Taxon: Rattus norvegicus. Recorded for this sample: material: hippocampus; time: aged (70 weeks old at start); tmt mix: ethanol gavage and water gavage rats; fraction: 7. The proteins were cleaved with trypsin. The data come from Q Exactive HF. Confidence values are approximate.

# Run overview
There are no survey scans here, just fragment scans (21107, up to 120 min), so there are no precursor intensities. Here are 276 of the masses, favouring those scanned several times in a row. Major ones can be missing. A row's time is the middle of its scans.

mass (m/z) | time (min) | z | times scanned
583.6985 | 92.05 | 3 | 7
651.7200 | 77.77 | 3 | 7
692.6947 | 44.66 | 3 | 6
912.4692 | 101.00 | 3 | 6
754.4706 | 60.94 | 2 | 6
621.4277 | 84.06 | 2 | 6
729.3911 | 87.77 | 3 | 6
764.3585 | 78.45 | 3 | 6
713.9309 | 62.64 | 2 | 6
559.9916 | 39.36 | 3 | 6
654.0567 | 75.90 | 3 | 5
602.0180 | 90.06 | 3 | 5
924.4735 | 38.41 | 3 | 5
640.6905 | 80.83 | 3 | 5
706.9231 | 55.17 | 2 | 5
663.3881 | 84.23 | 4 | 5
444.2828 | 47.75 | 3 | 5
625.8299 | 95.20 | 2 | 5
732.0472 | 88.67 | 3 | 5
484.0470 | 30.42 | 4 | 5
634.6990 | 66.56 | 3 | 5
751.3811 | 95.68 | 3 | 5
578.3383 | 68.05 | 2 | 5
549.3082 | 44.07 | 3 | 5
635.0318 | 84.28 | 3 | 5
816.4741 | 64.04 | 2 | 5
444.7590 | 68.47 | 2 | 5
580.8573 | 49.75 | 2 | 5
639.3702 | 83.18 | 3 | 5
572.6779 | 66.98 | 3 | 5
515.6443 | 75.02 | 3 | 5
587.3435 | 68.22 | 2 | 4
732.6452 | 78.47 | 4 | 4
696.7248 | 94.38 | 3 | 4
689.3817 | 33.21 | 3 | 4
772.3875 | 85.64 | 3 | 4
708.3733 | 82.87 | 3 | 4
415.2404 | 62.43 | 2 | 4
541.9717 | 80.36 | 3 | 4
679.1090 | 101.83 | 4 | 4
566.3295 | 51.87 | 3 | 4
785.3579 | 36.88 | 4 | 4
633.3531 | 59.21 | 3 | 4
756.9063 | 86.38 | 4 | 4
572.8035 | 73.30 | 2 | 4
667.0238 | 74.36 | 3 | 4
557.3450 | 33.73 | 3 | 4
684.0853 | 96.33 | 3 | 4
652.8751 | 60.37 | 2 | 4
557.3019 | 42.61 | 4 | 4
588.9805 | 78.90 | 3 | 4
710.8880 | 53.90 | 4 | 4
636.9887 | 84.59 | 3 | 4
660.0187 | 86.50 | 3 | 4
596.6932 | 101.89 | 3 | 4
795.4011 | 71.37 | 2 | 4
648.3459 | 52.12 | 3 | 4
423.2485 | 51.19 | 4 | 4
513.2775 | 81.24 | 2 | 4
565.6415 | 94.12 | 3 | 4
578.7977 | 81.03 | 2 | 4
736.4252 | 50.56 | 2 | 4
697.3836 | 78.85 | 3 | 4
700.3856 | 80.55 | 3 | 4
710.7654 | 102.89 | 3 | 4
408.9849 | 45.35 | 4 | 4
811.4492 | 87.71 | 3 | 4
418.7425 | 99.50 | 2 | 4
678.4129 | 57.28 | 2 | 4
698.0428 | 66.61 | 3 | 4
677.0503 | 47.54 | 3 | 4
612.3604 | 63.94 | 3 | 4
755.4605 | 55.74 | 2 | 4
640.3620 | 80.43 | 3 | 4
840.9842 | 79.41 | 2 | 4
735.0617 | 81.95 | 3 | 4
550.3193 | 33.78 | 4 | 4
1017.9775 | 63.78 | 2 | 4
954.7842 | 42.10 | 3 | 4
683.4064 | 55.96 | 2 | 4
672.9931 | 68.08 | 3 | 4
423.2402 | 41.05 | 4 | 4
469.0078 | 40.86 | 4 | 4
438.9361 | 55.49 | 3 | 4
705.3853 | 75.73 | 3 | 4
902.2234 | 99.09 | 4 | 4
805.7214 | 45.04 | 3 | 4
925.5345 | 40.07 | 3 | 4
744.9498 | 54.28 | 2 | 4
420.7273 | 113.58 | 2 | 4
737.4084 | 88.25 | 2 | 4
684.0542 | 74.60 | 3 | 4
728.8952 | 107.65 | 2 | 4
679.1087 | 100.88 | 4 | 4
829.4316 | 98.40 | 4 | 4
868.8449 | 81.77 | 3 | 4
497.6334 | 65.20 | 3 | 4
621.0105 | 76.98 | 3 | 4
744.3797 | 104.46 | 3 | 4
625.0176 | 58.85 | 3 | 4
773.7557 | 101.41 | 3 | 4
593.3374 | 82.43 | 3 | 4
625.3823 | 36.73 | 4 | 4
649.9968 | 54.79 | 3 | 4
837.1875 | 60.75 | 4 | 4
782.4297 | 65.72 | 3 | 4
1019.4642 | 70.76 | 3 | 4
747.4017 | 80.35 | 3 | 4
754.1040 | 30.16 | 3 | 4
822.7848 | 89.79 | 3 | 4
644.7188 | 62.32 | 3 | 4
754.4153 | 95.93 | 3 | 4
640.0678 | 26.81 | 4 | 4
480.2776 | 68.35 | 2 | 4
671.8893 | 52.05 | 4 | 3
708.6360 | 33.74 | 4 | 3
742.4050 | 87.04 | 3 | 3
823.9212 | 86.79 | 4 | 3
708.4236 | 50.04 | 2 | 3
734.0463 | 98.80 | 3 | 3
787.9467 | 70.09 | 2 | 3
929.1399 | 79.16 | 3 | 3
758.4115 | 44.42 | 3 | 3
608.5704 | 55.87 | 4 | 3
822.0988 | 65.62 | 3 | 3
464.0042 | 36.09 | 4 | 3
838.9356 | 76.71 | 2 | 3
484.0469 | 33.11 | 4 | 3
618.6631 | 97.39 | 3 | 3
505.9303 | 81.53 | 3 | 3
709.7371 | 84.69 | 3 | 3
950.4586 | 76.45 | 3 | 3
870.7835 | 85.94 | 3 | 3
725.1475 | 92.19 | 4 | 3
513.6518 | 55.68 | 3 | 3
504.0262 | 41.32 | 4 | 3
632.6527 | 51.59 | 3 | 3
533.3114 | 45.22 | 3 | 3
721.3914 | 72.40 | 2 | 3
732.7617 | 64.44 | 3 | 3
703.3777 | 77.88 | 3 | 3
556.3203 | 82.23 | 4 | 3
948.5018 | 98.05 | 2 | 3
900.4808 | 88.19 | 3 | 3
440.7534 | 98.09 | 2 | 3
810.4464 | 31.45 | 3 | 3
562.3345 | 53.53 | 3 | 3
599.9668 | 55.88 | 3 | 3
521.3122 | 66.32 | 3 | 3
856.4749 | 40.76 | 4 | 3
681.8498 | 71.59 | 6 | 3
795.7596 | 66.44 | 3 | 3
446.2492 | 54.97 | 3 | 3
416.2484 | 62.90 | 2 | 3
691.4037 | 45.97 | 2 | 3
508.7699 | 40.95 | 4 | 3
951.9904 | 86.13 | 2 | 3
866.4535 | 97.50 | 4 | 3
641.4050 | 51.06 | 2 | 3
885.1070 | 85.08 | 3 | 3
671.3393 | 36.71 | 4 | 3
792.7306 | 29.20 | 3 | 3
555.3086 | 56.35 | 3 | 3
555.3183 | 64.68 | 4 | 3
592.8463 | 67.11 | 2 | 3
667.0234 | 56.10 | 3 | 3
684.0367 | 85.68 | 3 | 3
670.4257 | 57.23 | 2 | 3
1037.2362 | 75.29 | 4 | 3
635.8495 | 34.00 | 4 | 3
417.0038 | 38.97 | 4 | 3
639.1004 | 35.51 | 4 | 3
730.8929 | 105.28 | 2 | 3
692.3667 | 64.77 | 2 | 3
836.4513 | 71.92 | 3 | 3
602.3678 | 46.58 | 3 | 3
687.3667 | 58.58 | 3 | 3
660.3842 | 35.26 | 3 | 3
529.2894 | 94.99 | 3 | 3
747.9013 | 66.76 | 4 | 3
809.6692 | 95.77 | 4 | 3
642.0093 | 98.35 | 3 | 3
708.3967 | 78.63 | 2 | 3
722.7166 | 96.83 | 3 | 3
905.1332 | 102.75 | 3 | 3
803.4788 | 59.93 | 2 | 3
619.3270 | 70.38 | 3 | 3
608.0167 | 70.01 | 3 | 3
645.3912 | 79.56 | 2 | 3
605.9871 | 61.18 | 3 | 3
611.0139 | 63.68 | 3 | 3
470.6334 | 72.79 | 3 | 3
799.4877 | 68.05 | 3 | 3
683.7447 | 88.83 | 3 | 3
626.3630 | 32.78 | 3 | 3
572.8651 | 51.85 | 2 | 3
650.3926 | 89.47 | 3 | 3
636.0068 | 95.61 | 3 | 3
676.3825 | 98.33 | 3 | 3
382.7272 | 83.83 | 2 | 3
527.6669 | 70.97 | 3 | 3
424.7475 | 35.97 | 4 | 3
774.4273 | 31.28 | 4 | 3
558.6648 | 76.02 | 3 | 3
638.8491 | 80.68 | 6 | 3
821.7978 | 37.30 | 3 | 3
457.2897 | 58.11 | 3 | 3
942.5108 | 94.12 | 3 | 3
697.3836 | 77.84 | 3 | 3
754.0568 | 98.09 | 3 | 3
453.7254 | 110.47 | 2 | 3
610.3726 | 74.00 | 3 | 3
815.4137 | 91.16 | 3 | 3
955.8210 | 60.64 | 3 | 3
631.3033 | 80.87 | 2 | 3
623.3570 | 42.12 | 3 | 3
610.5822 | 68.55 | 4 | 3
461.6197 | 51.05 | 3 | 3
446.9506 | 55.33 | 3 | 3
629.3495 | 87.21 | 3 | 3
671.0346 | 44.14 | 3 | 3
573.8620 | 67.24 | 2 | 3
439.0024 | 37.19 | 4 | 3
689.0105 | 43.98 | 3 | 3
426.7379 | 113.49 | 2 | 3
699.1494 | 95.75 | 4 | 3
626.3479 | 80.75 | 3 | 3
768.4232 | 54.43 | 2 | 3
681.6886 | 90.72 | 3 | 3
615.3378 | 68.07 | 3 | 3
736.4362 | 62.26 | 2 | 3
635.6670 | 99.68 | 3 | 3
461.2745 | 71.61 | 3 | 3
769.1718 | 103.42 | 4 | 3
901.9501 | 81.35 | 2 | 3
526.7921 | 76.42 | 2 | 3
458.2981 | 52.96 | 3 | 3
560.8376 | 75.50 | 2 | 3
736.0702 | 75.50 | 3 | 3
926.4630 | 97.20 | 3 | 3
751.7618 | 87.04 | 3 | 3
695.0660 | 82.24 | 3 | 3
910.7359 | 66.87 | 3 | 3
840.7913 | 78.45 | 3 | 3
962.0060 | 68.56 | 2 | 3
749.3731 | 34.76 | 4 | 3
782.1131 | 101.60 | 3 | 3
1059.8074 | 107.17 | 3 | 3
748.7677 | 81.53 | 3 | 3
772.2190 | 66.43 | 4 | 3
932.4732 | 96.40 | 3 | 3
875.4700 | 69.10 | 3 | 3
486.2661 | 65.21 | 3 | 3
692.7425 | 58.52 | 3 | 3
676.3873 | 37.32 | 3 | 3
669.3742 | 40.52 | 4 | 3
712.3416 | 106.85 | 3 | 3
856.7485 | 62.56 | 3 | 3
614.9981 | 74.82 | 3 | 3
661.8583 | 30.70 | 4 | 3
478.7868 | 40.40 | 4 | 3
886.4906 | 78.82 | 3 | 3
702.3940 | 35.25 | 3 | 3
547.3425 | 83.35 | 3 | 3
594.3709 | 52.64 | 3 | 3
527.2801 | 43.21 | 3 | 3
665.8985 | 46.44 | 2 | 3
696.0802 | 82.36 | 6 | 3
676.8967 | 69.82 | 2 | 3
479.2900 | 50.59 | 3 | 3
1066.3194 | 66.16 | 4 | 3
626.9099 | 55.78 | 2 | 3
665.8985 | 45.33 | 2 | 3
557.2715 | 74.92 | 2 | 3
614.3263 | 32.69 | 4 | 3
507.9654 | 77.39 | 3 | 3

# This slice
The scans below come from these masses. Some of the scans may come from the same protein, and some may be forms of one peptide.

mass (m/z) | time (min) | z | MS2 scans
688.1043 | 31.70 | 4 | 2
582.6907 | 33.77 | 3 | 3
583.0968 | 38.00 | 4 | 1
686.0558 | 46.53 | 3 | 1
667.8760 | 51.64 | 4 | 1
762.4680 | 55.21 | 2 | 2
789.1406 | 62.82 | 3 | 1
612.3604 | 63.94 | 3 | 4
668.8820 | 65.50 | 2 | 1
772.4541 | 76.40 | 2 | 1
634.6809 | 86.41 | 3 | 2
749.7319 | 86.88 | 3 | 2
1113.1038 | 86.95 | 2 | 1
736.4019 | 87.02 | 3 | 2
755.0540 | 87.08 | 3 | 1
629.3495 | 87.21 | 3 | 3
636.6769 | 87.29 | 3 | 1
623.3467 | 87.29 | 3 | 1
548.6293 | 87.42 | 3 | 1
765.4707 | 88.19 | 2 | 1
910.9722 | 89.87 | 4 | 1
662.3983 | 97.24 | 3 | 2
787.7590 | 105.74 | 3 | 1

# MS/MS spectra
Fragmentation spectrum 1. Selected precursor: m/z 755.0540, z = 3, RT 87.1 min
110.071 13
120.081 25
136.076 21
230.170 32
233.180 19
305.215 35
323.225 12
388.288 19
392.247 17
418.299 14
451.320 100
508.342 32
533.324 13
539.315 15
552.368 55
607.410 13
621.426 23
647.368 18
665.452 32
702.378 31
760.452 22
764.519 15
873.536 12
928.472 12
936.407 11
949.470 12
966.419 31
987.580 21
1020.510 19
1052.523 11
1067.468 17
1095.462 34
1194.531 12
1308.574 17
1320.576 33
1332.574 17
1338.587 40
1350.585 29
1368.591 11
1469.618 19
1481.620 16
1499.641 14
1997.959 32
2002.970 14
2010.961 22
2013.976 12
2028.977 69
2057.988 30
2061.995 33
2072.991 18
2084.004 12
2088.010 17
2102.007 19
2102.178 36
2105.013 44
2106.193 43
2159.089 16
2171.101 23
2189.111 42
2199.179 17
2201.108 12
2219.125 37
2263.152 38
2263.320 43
Possible sequences:
1) [TMTpro]-SFYPEEVSSMVLTK[TMTpro], carrying a calcium ion in place of two protons (+37.947 Da) at an undetermined site: fairly high
Annotated peaks: 451.32 is y(1), 552.37 is y(2), 2263.15 is p, 305.22 is whole tag, 1095.46 is b(6), 665.45 is y(3), 702.38 is b(3), 966.42 is b(5), 1350.59 is b(9)-18, 120.08 is Imm-F, 136.08 is Imm-Y, 1067.47 is a(6), 392.25 is b(1), 1481.62 is b(10)-18, 539.32 is b(2), 764.52 is y(4), 1499.64 is b(10), 1194.53 is b(7), 1368.59 is b(9)

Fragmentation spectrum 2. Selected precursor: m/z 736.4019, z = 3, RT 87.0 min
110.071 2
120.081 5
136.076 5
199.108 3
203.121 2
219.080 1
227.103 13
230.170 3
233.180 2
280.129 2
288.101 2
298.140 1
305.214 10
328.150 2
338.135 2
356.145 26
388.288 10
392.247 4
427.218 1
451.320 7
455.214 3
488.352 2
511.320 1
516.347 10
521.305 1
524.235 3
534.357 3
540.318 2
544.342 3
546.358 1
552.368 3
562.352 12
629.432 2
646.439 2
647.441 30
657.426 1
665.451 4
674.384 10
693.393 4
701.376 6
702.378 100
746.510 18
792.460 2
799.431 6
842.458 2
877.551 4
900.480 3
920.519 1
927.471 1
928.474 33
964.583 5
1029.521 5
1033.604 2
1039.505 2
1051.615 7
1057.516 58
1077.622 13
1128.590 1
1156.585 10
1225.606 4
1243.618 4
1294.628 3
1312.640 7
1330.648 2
Possible sequences: no confident match

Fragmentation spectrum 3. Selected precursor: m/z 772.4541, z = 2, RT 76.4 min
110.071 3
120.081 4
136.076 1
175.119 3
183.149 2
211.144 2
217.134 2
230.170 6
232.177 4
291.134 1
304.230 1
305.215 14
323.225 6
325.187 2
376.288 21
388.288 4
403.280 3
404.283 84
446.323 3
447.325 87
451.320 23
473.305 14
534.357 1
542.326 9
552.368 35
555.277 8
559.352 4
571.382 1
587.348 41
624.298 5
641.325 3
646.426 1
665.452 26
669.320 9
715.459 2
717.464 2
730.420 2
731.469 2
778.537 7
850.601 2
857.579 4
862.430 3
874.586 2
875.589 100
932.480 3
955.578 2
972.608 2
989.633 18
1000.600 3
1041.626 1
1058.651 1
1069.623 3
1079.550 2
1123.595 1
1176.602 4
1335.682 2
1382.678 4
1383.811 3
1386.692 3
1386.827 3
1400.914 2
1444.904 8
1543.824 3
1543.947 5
Possible sequences:
1) [TMTpro]-VC[Trioxidation]NPIITK[TMTpro]: fairly high
Annotated peaks: 875.59 is y(5), 404.28 is b(1), 552.37 is y(2), 665.45 is y(3), 451.32 is y(1), 376.29 is a(1), 989.63 is y(6), 305.22 is whole tag, 669.32 is b(3), 555.28 is b(2), 778.54 is y(4), 857.58 is y(5)-18, 641.33 is a(3), 862.43 is b(5)-17, 972.61 is y(6)-17, 211.14 is int(PI), 183.15 is int(PI-28), 325.19 is int(NPI), 534.36 is y(2)-18, 1123.60 is y(7)-17

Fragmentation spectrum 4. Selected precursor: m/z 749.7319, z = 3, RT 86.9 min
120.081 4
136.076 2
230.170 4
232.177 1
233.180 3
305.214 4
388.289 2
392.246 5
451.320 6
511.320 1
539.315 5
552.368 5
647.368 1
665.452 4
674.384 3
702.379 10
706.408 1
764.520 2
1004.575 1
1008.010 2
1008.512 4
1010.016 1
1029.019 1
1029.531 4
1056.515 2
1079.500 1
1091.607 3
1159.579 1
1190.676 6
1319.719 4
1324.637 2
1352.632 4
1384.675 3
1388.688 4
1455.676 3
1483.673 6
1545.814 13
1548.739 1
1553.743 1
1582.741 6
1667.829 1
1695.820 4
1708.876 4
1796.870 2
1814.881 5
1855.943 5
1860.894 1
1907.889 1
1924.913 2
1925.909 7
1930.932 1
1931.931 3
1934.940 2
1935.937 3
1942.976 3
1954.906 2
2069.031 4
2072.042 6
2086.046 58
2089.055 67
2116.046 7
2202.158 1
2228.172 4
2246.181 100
Possible sequences: no peptide assigned

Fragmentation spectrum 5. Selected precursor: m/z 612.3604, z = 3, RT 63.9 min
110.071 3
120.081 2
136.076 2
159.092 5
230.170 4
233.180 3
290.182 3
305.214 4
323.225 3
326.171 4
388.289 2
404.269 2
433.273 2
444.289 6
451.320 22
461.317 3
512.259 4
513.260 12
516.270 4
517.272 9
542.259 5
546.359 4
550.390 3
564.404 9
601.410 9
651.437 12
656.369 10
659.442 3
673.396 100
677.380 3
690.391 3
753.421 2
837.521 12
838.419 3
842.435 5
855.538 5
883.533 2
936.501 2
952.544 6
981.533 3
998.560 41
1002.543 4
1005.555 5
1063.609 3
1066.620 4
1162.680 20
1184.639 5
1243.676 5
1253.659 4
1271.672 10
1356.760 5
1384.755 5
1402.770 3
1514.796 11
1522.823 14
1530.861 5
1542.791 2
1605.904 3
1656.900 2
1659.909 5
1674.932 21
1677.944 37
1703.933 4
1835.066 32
Possible sequences:
1) [TMTpro]-RPDPIDWSLK[TMTpro]: high
Annotated peaks: 673.40 is b(3), 998.56 is b(6), 1835.07 is p, 451.32 is y(1), 1162.68 is y(7), 651.44 is y(3), 837.52 is y(4), 656.37 is b(3)-17, 1271.67 is b(8), 564.40 is y(2), 952.54 is y(5), 159.09 is Imm-W, 1243.68 is a(8), 1384.76 is b(9), 1184.64 is b(7), 855.54 is a(5), 1356.76 is y(9)-18, 305.21 is whole tag, 1253.66 is b(8)-18, 326.17 is int(DPI), 981.53 is b(6)-17, 461.32 is b(1), 883.53 is b(5), 753.42 is b(4)-17

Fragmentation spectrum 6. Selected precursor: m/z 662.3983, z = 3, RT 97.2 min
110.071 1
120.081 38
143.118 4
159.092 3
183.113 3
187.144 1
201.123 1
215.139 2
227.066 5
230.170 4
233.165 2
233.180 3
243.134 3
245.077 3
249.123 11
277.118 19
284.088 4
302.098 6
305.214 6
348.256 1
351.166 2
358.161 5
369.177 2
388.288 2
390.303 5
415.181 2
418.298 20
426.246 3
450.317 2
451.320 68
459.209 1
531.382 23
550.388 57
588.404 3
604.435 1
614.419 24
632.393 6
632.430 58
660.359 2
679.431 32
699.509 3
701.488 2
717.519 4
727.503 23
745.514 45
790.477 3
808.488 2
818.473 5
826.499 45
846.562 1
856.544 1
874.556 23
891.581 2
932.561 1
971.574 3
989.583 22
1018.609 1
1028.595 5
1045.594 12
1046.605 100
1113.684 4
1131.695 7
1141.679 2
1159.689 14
Possible sequences:
1) [TMTpro]-ILTIEDGIFEVK[TMTpro]: high
Annotated peaks: 1046.61 is b(7), 451.32 is y(1), 632.43 is b(3), 550.39 is y(2), 745.51 is b(4), 826.50 is y(4), 120.08 is Imm-F, 679.43 is y(3), 614.42 is b(3)-18, 874.56 is b(5), 531.38 is b(2), 727.50 is b(4)-18, 989.58 is b(6), 418.30 is b(1), 277.12 is int(FE), 1159.69 is b(8), 249.12 is int(FE-28), 1131.70 is a(8), 305.21 is whole tag, 302.10 is int(EDG), 390.30 is a(1), 1028.60 is b(7)-18, 358.16 is int(IED), 227.07 is int(ED-18), 284.09 is int(EDG-18), 717.52 is a(4), 245.08 is int(ED), 971.57 is b(6)-18, 243.13 is int(IE), 1141.68 is b(8)-18, 215.14 is int(LT), 415.18 is int(IEDG), 808.49 is y(4)-18, 846.56 is a(5), 459.21 is int(TIED), 1018.61 is a(7), 604.44 is a(3), 187.14 is int(LT-28), 856.54 is b(5)-18

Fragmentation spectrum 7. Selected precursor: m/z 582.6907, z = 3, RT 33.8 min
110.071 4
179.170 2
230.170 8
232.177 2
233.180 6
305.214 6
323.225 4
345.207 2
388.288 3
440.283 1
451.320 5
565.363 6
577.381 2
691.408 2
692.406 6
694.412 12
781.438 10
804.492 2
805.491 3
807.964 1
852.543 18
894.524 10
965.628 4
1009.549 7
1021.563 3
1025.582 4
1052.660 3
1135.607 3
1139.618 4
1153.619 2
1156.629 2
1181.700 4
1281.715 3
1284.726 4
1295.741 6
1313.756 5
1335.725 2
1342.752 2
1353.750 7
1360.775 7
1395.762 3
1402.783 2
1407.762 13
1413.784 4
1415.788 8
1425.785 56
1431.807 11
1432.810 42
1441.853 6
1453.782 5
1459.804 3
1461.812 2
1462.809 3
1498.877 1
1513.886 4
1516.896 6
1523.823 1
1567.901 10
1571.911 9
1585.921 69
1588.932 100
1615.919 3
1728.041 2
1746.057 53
Possible sequences:
1) [TMTpro]-K[TMTpro]DISENK[TMTpro]: fairly high
Annotated peaks: 1746.06 is p, 852.54 is b(2), 694.41 is y(3), 894.52 is y(5), 781.44 is y(4), 1009.55 is y(6), 565.36 is y(2), 305.21 is whole tag, 1295.74 is b(6), 451.32 is y(1), 1181.70 is b(5), 965.63 is b(3), 1052.66 is b(4)

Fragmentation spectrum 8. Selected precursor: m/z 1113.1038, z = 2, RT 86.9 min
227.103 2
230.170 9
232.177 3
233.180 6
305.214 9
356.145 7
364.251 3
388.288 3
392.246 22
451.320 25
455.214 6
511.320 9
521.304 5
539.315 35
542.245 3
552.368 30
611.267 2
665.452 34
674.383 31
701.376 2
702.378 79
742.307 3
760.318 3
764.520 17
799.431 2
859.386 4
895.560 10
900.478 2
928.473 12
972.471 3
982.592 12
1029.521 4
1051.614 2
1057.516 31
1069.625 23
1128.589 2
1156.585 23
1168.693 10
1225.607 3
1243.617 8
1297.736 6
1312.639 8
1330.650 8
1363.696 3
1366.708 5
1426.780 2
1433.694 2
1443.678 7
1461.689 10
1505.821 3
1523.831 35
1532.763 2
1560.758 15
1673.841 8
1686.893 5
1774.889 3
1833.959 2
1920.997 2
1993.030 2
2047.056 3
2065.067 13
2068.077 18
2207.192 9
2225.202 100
Relative to scan 1, the neutral mass is about 37.95 Da lighter. Recurring here: scan 1's b(1), b(2), b(3), y(1), y(2), y(3) and y(4). Moved by the same mass: scan 1's b(5) to 928.47, b(6) to 1057.52, b(7) to 1156.59, b(9) to 1330.65, b(10) to 1461.69.
Possible sequences:
1) [TMTpro]-SFYPEEVSSMVLTK[TMTpro]: high
Annotated peaks: 2225.20 is p, 702.38 is b(3), 539.32 is b(2), 1523.83 is y(11), 665.45 is y(3), 1057.52 is b(6), 674.38 is a(3), 552.37 is y(2), 451.32 is y(1), 1069.63 is y(7), 1156.59 is b(7), 392.25 is b(1), 764.52 is y(4), 1560.76 is b(11), 982.59 is y(6), 928.47 is b(5), 1461.69 is b(10), 1168.69 is y(8), 895.56 is y(5), 305.21 is whole tag, 511.32 is a(2), 1243.62 is b(8), 1673.84 is b(12), 1312.64 is b(9)-18, 1330.65 is b(9), 1443.68 is b(10)-18, 356.15 is int(PEE), 455.21 is int(PEEV), 1297.74 is y(9), 1686.89 is y(12), 521.30 is b(2)-18, 1029.52 is a(6), 1505.82 is y(11)-18, 1225.61 is b(8)-18, 364.25 is a(1), 1774.89 is b(13), 542.25 is int(PEEVS), 1833.96 is y(13), 1433.69 is a(10), 1128.59 is a(7), 900.48 is a(5), 1426.78 is y(10), 227.10 is int(PE), 799.43 is b(4), 1532.76 is a(11), 1051.61 is y(7)-18

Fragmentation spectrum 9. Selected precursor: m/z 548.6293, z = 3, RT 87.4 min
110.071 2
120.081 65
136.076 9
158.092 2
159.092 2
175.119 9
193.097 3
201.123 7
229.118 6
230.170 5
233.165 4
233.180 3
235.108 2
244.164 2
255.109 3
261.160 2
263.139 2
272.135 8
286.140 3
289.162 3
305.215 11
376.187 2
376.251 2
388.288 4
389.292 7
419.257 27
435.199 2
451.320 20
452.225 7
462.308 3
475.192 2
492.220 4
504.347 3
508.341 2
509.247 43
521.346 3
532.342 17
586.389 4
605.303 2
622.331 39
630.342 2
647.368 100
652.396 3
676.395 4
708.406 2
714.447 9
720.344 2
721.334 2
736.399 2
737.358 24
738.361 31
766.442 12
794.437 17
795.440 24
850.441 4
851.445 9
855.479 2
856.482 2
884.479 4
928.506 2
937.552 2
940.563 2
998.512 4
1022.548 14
Possible sequences:
1) [TMTpro]-NLDFLDLGYNR: high
Annotated peaks: 647.37 is b(3), 120.08 is Imm-F, 509.25 is y(4), 622.33 is y(5), 419.26 is b(1), 737.36 is y(6), 794.44 is b(4), 532.34 is b(2), 1022.55 is b(6), 766.44 is a(4), 305.22 is whole tag, 136.08 is Imm-Y, 175.12 is y(1), 272.14 is y(2)-17, 201.12 is int(LD-28), 452.23 is y(3), 229.12 is int(LD), 492.22 is y(4)-17, 233.17 is int(FL-28), 850.44 is y(7), 504.35 is a(2), 286.14 is int(DLG), 289.16 is y(2), 376.19 is int(LDF), 605.30 is y(5)-17, 158.09 is y(1)-17, 261.16 is int(FL), 435.20 is y(3)-17, 630.34 is b(3)-17

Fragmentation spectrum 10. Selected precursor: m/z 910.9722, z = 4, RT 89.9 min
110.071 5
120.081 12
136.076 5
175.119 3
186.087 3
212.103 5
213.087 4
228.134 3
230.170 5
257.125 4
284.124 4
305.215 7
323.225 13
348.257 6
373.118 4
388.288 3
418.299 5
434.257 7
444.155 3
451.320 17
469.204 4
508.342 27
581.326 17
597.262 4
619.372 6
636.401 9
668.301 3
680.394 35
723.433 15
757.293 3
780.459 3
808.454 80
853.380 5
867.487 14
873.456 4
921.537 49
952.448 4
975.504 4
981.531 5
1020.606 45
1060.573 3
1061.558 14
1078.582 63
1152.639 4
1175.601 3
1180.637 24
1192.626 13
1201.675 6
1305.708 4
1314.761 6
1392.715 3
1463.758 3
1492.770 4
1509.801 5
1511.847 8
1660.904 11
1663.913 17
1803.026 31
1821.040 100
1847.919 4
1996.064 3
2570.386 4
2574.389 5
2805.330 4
Possible sequences:
1) [TMTpro]-EFVQLVC[Carbamidomethyl]PDAGQQAGQVGFLNPNGSSQGK[TMTpro]: high
Annotated peaks: 808.45 is b(4), 1078.58 is y(8), 921.54 is b(5), 1020.61 is b(6), 680.39 is b(3), 508.34 is y(2), 1180.64 is b(7), 581.33 is b(2), 451.32 is y(1), 723.43 is y(4), 867.49 is y(6), 1061.56 is y(8)-17, 1192.63 is y(9), 120.08 is Imm-F, 636.40 is y(3), 305.22 is whole tag, 434.26 is b(1), 619.37 is y(3)-17, 212.10 is int(NP), 1509.80 is y(12), 981.53 is y(7), 284.12 is int(PDA), 1152.64 is a(7), 469.20 is int(PDAGQ), 597.26 is int(PDAGQQ), 1492.77 is y(12)-17, 257.13 is int(QQ), 373.12 is int(C[Carbamidomethyl]PD), 1847.92 is b(14), 213.09 is int(PD), 1305.71 is y(10), 1392.72 is b(9), 1463.76 is b(10), 228.13 is int(VQ), 1175.60 is y(9)-17, 444.16 is int(C[Carbamidomethyl]PDA), 780.46 is a(4), 186.09 is int(GQ), 1060.57 is y(8)-18

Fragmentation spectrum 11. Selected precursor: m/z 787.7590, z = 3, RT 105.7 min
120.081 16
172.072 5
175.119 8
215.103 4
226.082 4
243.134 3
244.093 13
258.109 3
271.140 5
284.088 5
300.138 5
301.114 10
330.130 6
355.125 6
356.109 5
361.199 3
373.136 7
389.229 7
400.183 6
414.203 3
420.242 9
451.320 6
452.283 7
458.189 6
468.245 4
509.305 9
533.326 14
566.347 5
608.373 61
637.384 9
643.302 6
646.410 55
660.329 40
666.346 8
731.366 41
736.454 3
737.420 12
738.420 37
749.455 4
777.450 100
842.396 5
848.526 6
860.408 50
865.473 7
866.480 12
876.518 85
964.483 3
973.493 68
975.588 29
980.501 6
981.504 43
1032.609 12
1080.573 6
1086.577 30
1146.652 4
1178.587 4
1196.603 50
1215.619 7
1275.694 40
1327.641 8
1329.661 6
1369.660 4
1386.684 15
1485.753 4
Possible sequences:
1) [TMTpro]-DILMVVGNEIIEAPMAWR: high
Annotated peaks: 777.45 is b(4), 876.52 is b(5), 973.49 is y(8), 646.41 is b(3), 860.41 is y(7), 731.37 is y(6), 1275.69 is b(9), 660.33 is y(5), 1086.58 is y(9), 975.59 is b(6), 1386.68 is y(12), 533.33 is b(2), 244.09 is int(NE), 1032.61 is b(7), 301.11 is int(GNE), 420.24 is b(1), 175.12 is y(1), 1215.62 is y(10), 643.30 is y(5)-17, 1329.66 is y(11), 848.53 is a(5), 400.18 is int(VGNE), 842.40 is y(7)-18, 172.07 is int(GN), 271.14 is int(VGN), 300.14 is int(APM), 749.46 is a(4), 1485.75 is y(13), 1146.65 is b(8), 226.08 is int(NE-18), 1369.66 is y(12)-17, 243.13 is int(EI), 361.20 is y(2)

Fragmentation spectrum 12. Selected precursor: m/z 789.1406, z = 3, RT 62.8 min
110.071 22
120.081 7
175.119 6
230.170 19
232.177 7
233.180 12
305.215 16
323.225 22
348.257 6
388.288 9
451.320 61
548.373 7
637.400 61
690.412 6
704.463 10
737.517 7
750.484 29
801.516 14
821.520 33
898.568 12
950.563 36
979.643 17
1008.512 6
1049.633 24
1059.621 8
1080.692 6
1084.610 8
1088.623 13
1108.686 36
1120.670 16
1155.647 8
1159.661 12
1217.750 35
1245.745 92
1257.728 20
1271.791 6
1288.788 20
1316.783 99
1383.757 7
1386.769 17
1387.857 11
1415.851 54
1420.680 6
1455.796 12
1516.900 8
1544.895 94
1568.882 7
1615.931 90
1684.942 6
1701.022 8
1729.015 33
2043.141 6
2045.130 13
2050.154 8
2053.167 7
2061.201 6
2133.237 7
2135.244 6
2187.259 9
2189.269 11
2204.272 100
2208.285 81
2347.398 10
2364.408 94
Possible sequences:
1) [TMTpro]-K[TMTpro]LEEHAVEALWK[TMTpro]: high
Annotated peaks: 1316.78 is b(6), 1544.90 is b(8), 1245.75 is b(5), 1615.93 is b(9), 451.32 is y(1), 637.40 is y(2), 1415.85 is b(7), 950.56 is y(5), 1108.69 is b(4), 1217.75 is a(5), 821.52 is y(4), 1729.02 is b(10), 750.48 is y(3), 1049.63 is y(6), 110.07 is Imm-H, 1257.73 is y(8), 1288.79 is a(6), 979.64 is b(3), 1386.77 is y(9), 305.22 is whole tag, 1120.67 is y(7), 1387.86 is a(7), 1701.02 is a(10), 1516.90 is a(8), 737.52 is b(1), 1080.69 is a(4)

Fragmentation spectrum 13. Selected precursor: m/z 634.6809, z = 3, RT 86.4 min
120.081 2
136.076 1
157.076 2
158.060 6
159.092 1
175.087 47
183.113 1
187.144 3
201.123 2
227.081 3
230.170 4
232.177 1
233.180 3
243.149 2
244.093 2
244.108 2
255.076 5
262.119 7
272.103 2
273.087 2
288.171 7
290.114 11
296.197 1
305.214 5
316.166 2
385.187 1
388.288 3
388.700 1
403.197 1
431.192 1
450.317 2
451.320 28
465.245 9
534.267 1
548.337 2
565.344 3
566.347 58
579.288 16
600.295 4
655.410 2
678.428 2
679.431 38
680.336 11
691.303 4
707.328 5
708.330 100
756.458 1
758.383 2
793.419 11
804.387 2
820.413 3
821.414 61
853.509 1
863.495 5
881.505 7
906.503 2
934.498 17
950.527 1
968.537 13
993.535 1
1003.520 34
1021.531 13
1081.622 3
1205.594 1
Possible sequences:
1) [TMTpro]-C[Carbamidomethyl]NEIISW[Oxidation]LDK[TMTpro]: fairly high
Annotated peaks: 708.33 is b(3), 821.41 is b(4), 566.35 is y(2), 679.43 is y(3), 1003.52 is b(6)-18, 451.32 is y(1), 934.50 is b(5), 579.29 is b(2), 1021.53 is b(6), 968.54 is y(5), 793.42 is a(4), 680.34 is a(3), 290.11 is int(SW[Oxidation]), 465.25 is b(1), 262.12 is int(SW[Oxidation]-28), 881.51 is y(4), 288.17 is int(W[Oxidation]L-28), 305.21 is whole tag, 863.50 is y(4)-18, 691.30 is b(3)-17, 1081.62 is y(6), 906.50 is a(5), 272.10 is int(SW[Oxidation]-18), 244.09 is int(NE), 201.12 is int(IS), 316.17 is int(W[Oxidation]L), 548.34 is y(2)-18, 804.39 is b(4)-17, 950.53 is y(5)-18, 993.54 is a(6), 183.11 is int(IS-18), 159.09 is Imm-W, 403.20 is int(ISW[Oxidation]), 1205.59 is b(7)-18, 431.19 is int(W[Oxidation]LD), 385.19 is int(ISW[Oxidation]-18)

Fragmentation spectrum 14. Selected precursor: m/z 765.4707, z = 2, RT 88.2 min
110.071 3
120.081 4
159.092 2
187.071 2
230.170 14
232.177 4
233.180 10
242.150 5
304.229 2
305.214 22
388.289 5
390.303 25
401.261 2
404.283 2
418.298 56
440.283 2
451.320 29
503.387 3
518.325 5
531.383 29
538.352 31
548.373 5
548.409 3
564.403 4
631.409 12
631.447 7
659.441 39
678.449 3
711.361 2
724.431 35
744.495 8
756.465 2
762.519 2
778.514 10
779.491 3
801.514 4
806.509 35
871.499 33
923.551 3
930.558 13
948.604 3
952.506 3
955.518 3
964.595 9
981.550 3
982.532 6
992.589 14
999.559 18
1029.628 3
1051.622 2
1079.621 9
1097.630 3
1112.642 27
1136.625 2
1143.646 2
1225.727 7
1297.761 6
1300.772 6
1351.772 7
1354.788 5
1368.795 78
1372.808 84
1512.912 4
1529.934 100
Possible sequences:
1) [TMTpro]-ILQFWSK[TMTpro]: high
Annotated peaks: 1529.93 is p, 418.30 is b(1), 659.44 is b(3), 724.43 is y(3), 806.51 is b(4), 871.50 is y(4), 538.35 is y(2), 451.32 is y(1), 531.38 is b(2), 1112.64 is y(6), 390.30 is a(1), 305.21 is whole tag, 999.56 is y(5), 992.59 is b(5), 778.51 is a(4), 1079.62 is b(6), 964.60 is a(5), 631.45 is a(3), 982.53 is y(5)-17, 242.15 is int(LQ), 120.08 is Imm-F, 503.39 is a(2), 981.55 is y(5)-18, 159.09 is Imm-W, 756.47 is p-18^2, 1051.62 is a(6)

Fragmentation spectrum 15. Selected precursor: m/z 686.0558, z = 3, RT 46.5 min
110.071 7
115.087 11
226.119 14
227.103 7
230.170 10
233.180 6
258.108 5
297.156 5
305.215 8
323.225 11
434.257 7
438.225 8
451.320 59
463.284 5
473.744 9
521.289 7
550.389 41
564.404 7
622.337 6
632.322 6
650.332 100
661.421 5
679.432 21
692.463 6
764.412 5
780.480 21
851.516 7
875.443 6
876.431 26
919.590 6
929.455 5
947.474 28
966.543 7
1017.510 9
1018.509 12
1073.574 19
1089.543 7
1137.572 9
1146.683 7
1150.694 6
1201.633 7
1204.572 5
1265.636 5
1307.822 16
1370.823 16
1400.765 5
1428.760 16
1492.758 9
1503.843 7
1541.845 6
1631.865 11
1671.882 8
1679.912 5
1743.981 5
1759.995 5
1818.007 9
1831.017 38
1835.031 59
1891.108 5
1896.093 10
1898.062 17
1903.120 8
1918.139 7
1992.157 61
Possible sequences:
1) [TMTpro]-MM[Oxidation]RPVSDQVQIK[TMTpro]: low
2) [TMTpro]-M[Oxidation]MRPVSDQVQIK[TMTpro]: very low
Annotated peaks (top candidate): 451.32 is y(1), 1073.57 is b(7)-64, 1428.76 is b(10)-64, 1137.57 is b(7), 1492.76 is b(10), 305.22 is whole tag, 564.40 is y(2), 1201.63 is b(8)-64, 692.46 is y(3), 919.59 is y(5), 1541.85 is b(11)-64, 1265.64 is b(8)
Probable second peptide in the scan: [TMTpro]-ESEPQAAADATEVK[TMTpro], charge 3, m/z 685.37; its peaks: 521.29 is b(2), 550.39 is y(2), 650.33 is b(3), 679.43 is y(3), 780.48 is y(4), 851.52 is y(5), 875.44 is b(5), 966.54 is y(6)

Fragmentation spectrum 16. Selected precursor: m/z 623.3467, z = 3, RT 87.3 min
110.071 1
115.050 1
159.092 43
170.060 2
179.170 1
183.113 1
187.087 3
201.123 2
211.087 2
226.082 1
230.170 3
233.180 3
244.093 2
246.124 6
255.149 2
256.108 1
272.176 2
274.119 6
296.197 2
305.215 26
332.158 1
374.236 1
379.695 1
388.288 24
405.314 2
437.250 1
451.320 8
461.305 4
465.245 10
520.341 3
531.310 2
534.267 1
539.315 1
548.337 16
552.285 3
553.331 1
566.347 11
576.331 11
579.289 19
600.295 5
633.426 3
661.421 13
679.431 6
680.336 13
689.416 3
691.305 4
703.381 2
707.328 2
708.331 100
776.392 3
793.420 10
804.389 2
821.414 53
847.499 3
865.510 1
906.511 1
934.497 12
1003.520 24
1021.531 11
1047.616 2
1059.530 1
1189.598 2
Compared with scan 13, the neutral mass is about 34.00 Da lighter. Shared peaks include scan 13's b(1), b(2), b(3), b(4), b(5), b(6) and y(1). Moved by the same mass: scan 13's y(4) to 847.50, y(6) to 1047.62.
Possible sequences:
1) [TMTpro]-C[Carbamidomethyl]NEIISWLD[Dehydrated]K[TMTpro]: fairly high
Annotated peaks: 708.33 is b(3), 821.41 is b(4), 159.09 is Imm-W, 305.22 is whole tag, 1003.52 is b(6)-18, 579.29 is b(2), 548.34 is y(2), 661.42 is y(3), 680.34 is a(3), 934.50 is b(5), 1021.53 is b(6), 465.25 is b(1), 793.42 is a(4), 451.32 is y(1), 274.12 is int(SW), 246.12 is int(SW-28), 691.31 is b(3)-17, 847.50 is y(4), 531.31 is y(2)-17, 244.09 is int(NE), 1047.62 is y(6), 804.39 is b(4)-17, 201.12 is int(IS), 1189.60 is b(7)-18, 256.11 is int(SW-18), 226.08 is int(NE-18), 437.25 is a(1), 183.11 is int(IS-18)

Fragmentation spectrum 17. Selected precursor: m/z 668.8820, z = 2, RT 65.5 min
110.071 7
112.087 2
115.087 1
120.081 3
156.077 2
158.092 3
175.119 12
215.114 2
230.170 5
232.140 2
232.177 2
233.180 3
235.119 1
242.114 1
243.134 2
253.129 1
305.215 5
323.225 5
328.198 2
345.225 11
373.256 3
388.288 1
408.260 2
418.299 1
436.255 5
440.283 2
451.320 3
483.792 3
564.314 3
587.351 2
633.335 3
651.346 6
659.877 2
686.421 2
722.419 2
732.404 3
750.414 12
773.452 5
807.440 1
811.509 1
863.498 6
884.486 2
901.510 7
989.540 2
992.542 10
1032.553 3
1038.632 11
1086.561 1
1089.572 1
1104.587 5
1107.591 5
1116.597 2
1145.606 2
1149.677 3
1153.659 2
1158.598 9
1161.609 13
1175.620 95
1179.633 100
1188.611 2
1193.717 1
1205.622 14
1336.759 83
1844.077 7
Possible sequences:
1) [TMTpro]-MQSVIELGR: high
Annotated peaks: 1336.76 is p, 750.41 is b(4), 175.12 is y(1), 345.23 is y(3), 992.54 is b(6), 901.51 is y(8), 651.35 is b(3), 863.50 is b(5), 436.26 is b(1), 773.45 is y(7), 305.22 is whole tag, 158.09 is y(1)-17, 633.34 is b(3)-18, 732.40 is b(4)-18, 564.31 is b(2), 215.11 is y(2)-17, 587.35 is y(5), 408.26 is a(1), 232.14 is y(2), 722.42 is a(4), 112.09 is Imm-R-17, 686.42 is y(6), 328.20 is y(3)-17, 884.49 is y(8)-17, 659.88 is p-18^2

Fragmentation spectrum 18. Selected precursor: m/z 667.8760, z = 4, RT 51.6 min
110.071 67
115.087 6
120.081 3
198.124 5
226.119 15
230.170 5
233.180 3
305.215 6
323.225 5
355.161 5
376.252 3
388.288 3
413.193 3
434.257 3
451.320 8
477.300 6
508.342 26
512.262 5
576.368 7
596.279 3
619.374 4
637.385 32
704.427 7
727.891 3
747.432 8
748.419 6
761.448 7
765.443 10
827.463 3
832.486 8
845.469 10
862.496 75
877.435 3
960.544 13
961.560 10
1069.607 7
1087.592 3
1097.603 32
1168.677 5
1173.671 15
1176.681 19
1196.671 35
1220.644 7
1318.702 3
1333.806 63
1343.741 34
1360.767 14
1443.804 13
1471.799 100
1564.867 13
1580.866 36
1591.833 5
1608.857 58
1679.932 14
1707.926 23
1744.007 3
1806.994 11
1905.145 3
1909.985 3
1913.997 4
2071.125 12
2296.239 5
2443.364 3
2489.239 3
Possible sequences:
1) [TMTpro]-ATVQGAQHVFQHVVPQEGK[TMTpro]: high
Annotated peaks: 1471.80 is b(11), 862.50 is y(5), 110.07 is Imm-H, 1608.86 is b(12), 1580.87 is a(12), 1196.67 is b(9), 1343.74 is b(10), 1097.60 is b(8), 637.39 is y(3), 508.34 is y(2), 1707.93 is b(13), 226.12 is int(PQ), 1679.93 is a(13), 1443.80 is a(11), 960.54 is b(7), 1806.99 is b(14), 845.47 is y(5)-17, 765.44 is y(4), 961.56 is y(6), 832.49 is b(6), 451.32 is y(1), 747.43 is y(4)-18, 761.45 is b(5), 576.37 is b(3), 1069.61 is a(8), 704.43 is b(4), 748.42 is y(4)-17, 477.30 is b(2), 305.22 is whole tag, 355.16 is int(PQE), 1168.68 is a(9), 198.12 is int(PQ-28), 512.26 is int(QHVF), 1591.83 is b(12)-17, 619.37 is y(3)-18, 1087.59 is y(17)-18^2, 120.08 is Imm-F, 376.25 is b(1), 727.89 is b(11)-17^2, 413.19 is int(FQH)

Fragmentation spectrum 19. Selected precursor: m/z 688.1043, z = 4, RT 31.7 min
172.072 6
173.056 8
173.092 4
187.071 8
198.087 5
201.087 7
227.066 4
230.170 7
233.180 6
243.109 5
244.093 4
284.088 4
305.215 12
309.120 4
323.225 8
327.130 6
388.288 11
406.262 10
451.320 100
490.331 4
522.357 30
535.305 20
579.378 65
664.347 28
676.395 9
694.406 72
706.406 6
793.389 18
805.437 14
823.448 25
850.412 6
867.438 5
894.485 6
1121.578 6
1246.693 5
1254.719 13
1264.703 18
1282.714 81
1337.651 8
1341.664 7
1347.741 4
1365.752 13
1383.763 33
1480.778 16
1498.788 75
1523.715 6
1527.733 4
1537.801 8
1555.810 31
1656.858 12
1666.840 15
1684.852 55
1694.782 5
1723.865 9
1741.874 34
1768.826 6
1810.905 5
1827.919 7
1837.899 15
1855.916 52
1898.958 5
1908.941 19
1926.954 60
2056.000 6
Possible sequences:
1) [TMTpro]-TEEEGK[TMTpro]TDGEGNAEDGAK[TMTpro]: high
Annotated peaks: 451.32 is y(1), 1282.71 is b(6), 1498.79 is b(8), 694.41 is y(4), 579.38 is y(3), 1926.95 is b(13), 1684.85 is b(10), 1855.92 is b(12), 1741.87 is b(11), 1383.76 is b(7), 1555.81 is b(9), 522.36 is y(2), 664.35 is b(3), 823.45 is y(5), 535.31 is b(2), 1908.94 is b(13)-18, 1264.70 is b(6)-18, 793.39 is b(4), 1480.78 is b(8)-18, 1837.90 is b(12)-18, 1666.84 is b(10)-18, 805.44 is y(5)-18, 1365.75 is b(7)-18, 1254.72 is a(6), 1656.86 is a(10), 305.22 is whole tag, 406.26 is b(1), 1723.87 is b(11)-18, 676.40 is y(4)-18, 187.07 is int(EG), 1537.80 is b(9)-18, 173.06 is int(DG), 1827.92 is a(12), 201.09 is int(AE), 172.07 is int(GN), 2056.00 is b(14), 850.41 is b(5), 706.41 is int(GK[TMTpro]TD), 894.49 is y(6), 1898.96 is a(13), 243.11 is int(GNA), 173.09 is int(AE-28), 244.09 is int(GEG), 490.33 is int(GK[TMTpro])

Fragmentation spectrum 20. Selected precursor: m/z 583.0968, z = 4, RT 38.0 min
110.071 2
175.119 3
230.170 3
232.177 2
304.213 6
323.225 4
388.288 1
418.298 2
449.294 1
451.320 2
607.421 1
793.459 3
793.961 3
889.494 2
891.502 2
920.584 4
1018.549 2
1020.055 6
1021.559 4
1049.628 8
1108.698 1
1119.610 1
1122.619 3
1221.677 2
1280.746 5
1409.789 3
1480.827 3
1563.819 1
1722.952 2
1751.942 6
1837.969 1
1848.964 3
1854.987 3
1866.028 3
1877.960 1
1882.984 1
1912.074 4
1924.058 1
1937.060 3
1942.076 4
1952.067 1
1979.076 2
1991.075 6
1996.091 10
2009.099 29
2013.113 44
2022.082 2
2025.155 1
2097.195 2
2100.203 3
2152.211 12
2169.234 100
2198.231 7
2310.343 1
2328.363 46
Possible sequences:
1) [TMTpro]-IGNSK[TMTpro]GDEALEK[TMTpro]R: fairly high
Annotated peaks: 1049.63 is y(6), 304.21 is y(2)^2, 1280.75 is b(7), 1912.07 is y(12), 920.58 is y(5), 175.12 is y(1), 1409.79 is b(8), 1480.83 is b(9), 418.30 is b(1), 1722.95 is b(11), 1221.68 is y(8), 607.42 is y(2), 1108.70 is b(5)

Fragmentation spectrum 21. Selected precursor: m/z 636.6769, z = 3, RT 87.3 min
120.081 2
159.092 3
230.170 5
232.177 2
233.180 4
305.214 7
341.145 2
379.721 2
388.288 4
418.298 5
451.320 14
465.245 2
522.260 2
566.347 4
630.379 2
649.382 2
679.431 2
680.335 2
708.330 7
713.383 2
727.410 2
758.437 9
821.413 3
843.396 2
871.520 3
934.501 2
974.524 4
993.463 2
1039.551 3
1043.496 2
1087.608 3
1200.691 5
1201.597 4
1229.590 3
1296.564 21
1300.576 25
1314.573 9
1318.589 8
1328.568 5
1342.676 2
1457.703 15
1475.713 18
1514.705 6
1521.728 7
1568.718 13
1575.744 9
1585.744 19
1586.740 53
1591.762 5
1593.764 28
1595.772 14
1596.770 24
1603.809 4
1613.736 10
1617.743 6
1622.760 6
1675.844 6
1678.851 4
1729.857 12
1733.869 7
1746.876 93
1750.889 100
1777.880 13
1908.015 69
Possible sequences: no peptide assigned

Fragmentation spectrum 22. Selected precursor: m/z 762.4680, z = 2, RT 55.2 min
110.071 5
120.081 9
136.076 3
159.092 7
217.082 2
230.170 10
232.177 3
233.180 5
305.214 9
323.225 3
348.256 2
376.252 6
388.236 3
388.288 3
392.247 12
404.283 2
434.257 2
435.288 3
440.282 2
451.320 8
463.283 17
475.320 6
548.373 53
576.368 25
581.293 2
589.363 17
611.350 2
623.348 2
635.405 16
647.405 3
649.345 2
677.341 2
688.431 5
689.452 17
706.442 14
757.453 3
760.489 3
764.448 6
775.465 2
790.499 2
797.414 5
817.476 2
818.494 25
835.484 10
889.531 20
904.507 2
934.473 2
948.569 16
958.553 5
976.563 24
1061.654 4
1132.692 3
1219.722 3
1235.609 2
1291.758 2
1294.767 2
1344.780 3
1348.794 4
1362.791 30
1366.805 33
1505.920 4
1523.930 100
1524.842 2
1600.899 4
Possible sequences:
1) [TMTpro]-SAILEASPK[TMTpro]: high
Annotated peaks: 1523.93 is p, 548.37 is y(2), 576.37 is b(3), 818.49 is b(5), 976.56 is b(7), 889.53 is b(6), 689.45 is b(4), 463.28 is b(2), 635.41 is y(3), 948.57 is y(6), 706.44 is y(4), 392.25 is b(1), 835.48 is y(5), 305.21 is whole tag, 451.32 is y(1), 688.43 is y(4)-18, 958.55 is b(7)-18, 1061.65 is y(7), 1132.69 is y(8), 435.29 is a(2), 790.50 is a(5), 817.48 is y(5)-18

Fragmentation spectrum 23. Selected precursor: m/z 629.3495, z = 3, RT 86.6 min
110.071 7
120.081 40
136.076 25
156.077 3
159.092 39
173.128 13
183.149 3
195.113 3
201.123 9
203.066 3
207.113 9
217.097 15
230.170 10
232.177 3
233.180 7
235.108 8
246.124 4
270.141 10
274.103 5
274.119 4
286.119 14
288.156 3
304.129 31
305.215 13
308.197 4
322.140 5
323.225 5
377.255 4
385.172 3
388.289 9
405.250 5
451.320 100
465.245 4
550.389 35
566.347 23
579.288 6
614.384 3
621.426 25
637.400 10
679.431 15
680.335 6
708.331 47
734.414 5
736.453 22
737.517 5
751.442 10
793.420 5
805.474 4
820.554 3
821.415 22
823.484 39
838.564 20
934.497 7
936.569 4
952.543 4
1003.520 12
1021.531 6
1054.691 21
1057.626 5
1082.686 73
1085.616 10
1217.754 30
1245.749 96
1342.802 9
Relative to scan 13, this peptide measures about 15.99 Da lighter. Recurring here: that scan's b(2), b(3), b(4), b(5), b(6), y(1), y(2) and y(3). Shifted by that mass: scan 13's y(5) to 952.54.
Possible sequences:
1) [TMTpro]-C[Carbamidomethyl]NEIISWLDK[TMTpro]: high
Annotated peaks: 451.32 is y(1), 708.33 is b(3), 159.09 is Imm-W, 566.35 is y(2), 821.42 is b(4), 679.43 is y(3), 305.22 is whole tag, 1003.52 is b(6)-18, 934.50 is b(5), 579.29 is b(2), 1021.53 is b(6), 680.34 is a(3), 793.42 is a(4), 952.54 is y(5), 465.25 is b(1)

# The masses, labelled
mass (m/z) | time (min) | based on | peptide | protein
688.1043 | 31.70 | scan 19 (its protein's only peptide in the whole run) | [TMTpro]-TEEEGK[TMTpro]TDGEGNAEDGAK[TMTpro] | Scn2b (rests on one peptide)
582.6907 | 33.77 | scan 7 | [TMTpro]-K[TMTpro]DISENK[TMTpro] | Hspa8
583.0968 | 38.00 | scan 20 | [TMTpro]-IGNSK[TMTpro]GDEALEK[TMTpro]R | Psat1
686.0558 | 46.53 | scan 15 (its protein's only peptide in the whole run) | [TMTpro]-MM[Oxidation]RPVSDQVQIK[TMTpro] (site uncertain) | Ccdc47 (rests on one peptide)
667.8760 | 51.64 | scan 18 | [TMTpro]-ATVQGAQHVFQHVVPQEGK[TMTpro] | Blmh
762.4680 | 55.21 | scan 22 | [TMTpro]-SAILEASPK[TMTpro] | Rrbp1
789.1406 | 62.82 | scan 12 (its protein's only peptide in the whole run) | [TMTpro]-K[TMTpro]LEEHAVEALWK[TMTpro] | Tsc2 (rests on one peptide)
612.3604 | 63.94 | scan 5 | [TMTpro]-RPDPIDWSLK[TMTpro] | Gatm
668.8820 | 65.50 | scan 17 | [TMTpro]-MQSVIELGR | Iars1
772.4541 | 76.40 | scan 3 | [TMTpro]-VC[Trioxidation]NPIITK[TMTpro] | Hspa8
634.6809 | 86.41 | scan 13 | [TMTpro]-C[Carbamidomethyl]NEIISW[Oxidation]LDK[TMTpro] | Hspa8
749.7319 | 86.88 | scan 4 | not assigned | -
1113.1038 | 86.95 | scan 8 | [TMTpro]-SFYPEEVSSMVLTK[TMTpro] | Hspa8
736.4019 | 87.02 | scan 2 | not assigned | -
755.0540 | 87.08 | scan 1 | [TMTpro]-SFYPEEVSSMVLTK[TMTpro] with a calcium ion in place of two protons (+37.947 Da); the site is not settled | Hspa8
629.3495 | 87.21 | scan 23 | [TMTpro]-C[Carbamidomethyl]NEIISWLDK[TMTpro] | Hspa8
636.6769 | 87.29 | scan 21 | not assigned | -
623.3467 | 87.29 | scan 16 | [TMTpro]-C[Carbamidomethyl]NEIISWLD[Dehydrated]K[TMTpro] | Hspa8
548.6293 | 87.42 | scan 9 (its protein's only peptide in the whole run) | [TMTpro]-NLDFLDLGYNR | Lrrtm4 (rests on one peptide)
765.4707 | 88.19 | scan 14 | [TMTpro]-ILQFWSK[TMTpro] | Iars1
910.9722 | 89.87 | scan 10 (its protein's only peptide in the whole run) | [TMTpro]-EFVQLVC[Carbamidomethyl]PDAGQQAGQVGFLNPNGSSQGK[TMTpro] | Nfia (rests on one peptide)
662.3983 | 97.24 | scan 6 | [TMTpro]-ILTIEDGIFEVK[TMTpro] | Hspa8 (or a close relative)
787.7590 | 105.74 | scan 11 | [TMTpro]-DILMVVGNEIIEAPMAWR | Gatm

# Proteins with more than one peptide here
- Scans 1, 3, 6, 7, 8, 13, 16 and 23: 5 peptides of Heat shock cognate 71 kDa protein (Hspa8, P63018). These scans cover residues 113-126, 209-220, 251-257, 574-583 and 602-609 of its 646 residues. 1 of the peptides could also come from a close relative.
- Scans 5 and 11: 2 peptides of Glycine amidinotransferase, mitochondrial (Gatm, P50442). These scans cover residues 143-152 and 170-187 of its 423 residues.
- Scans 14 and 17: 2 peptides of Isoleucine--tRNA ligase, cytoplasmic (Iars1, F1LS86). These scans cover residues 18-24 and 825-833 of its 1262 residues.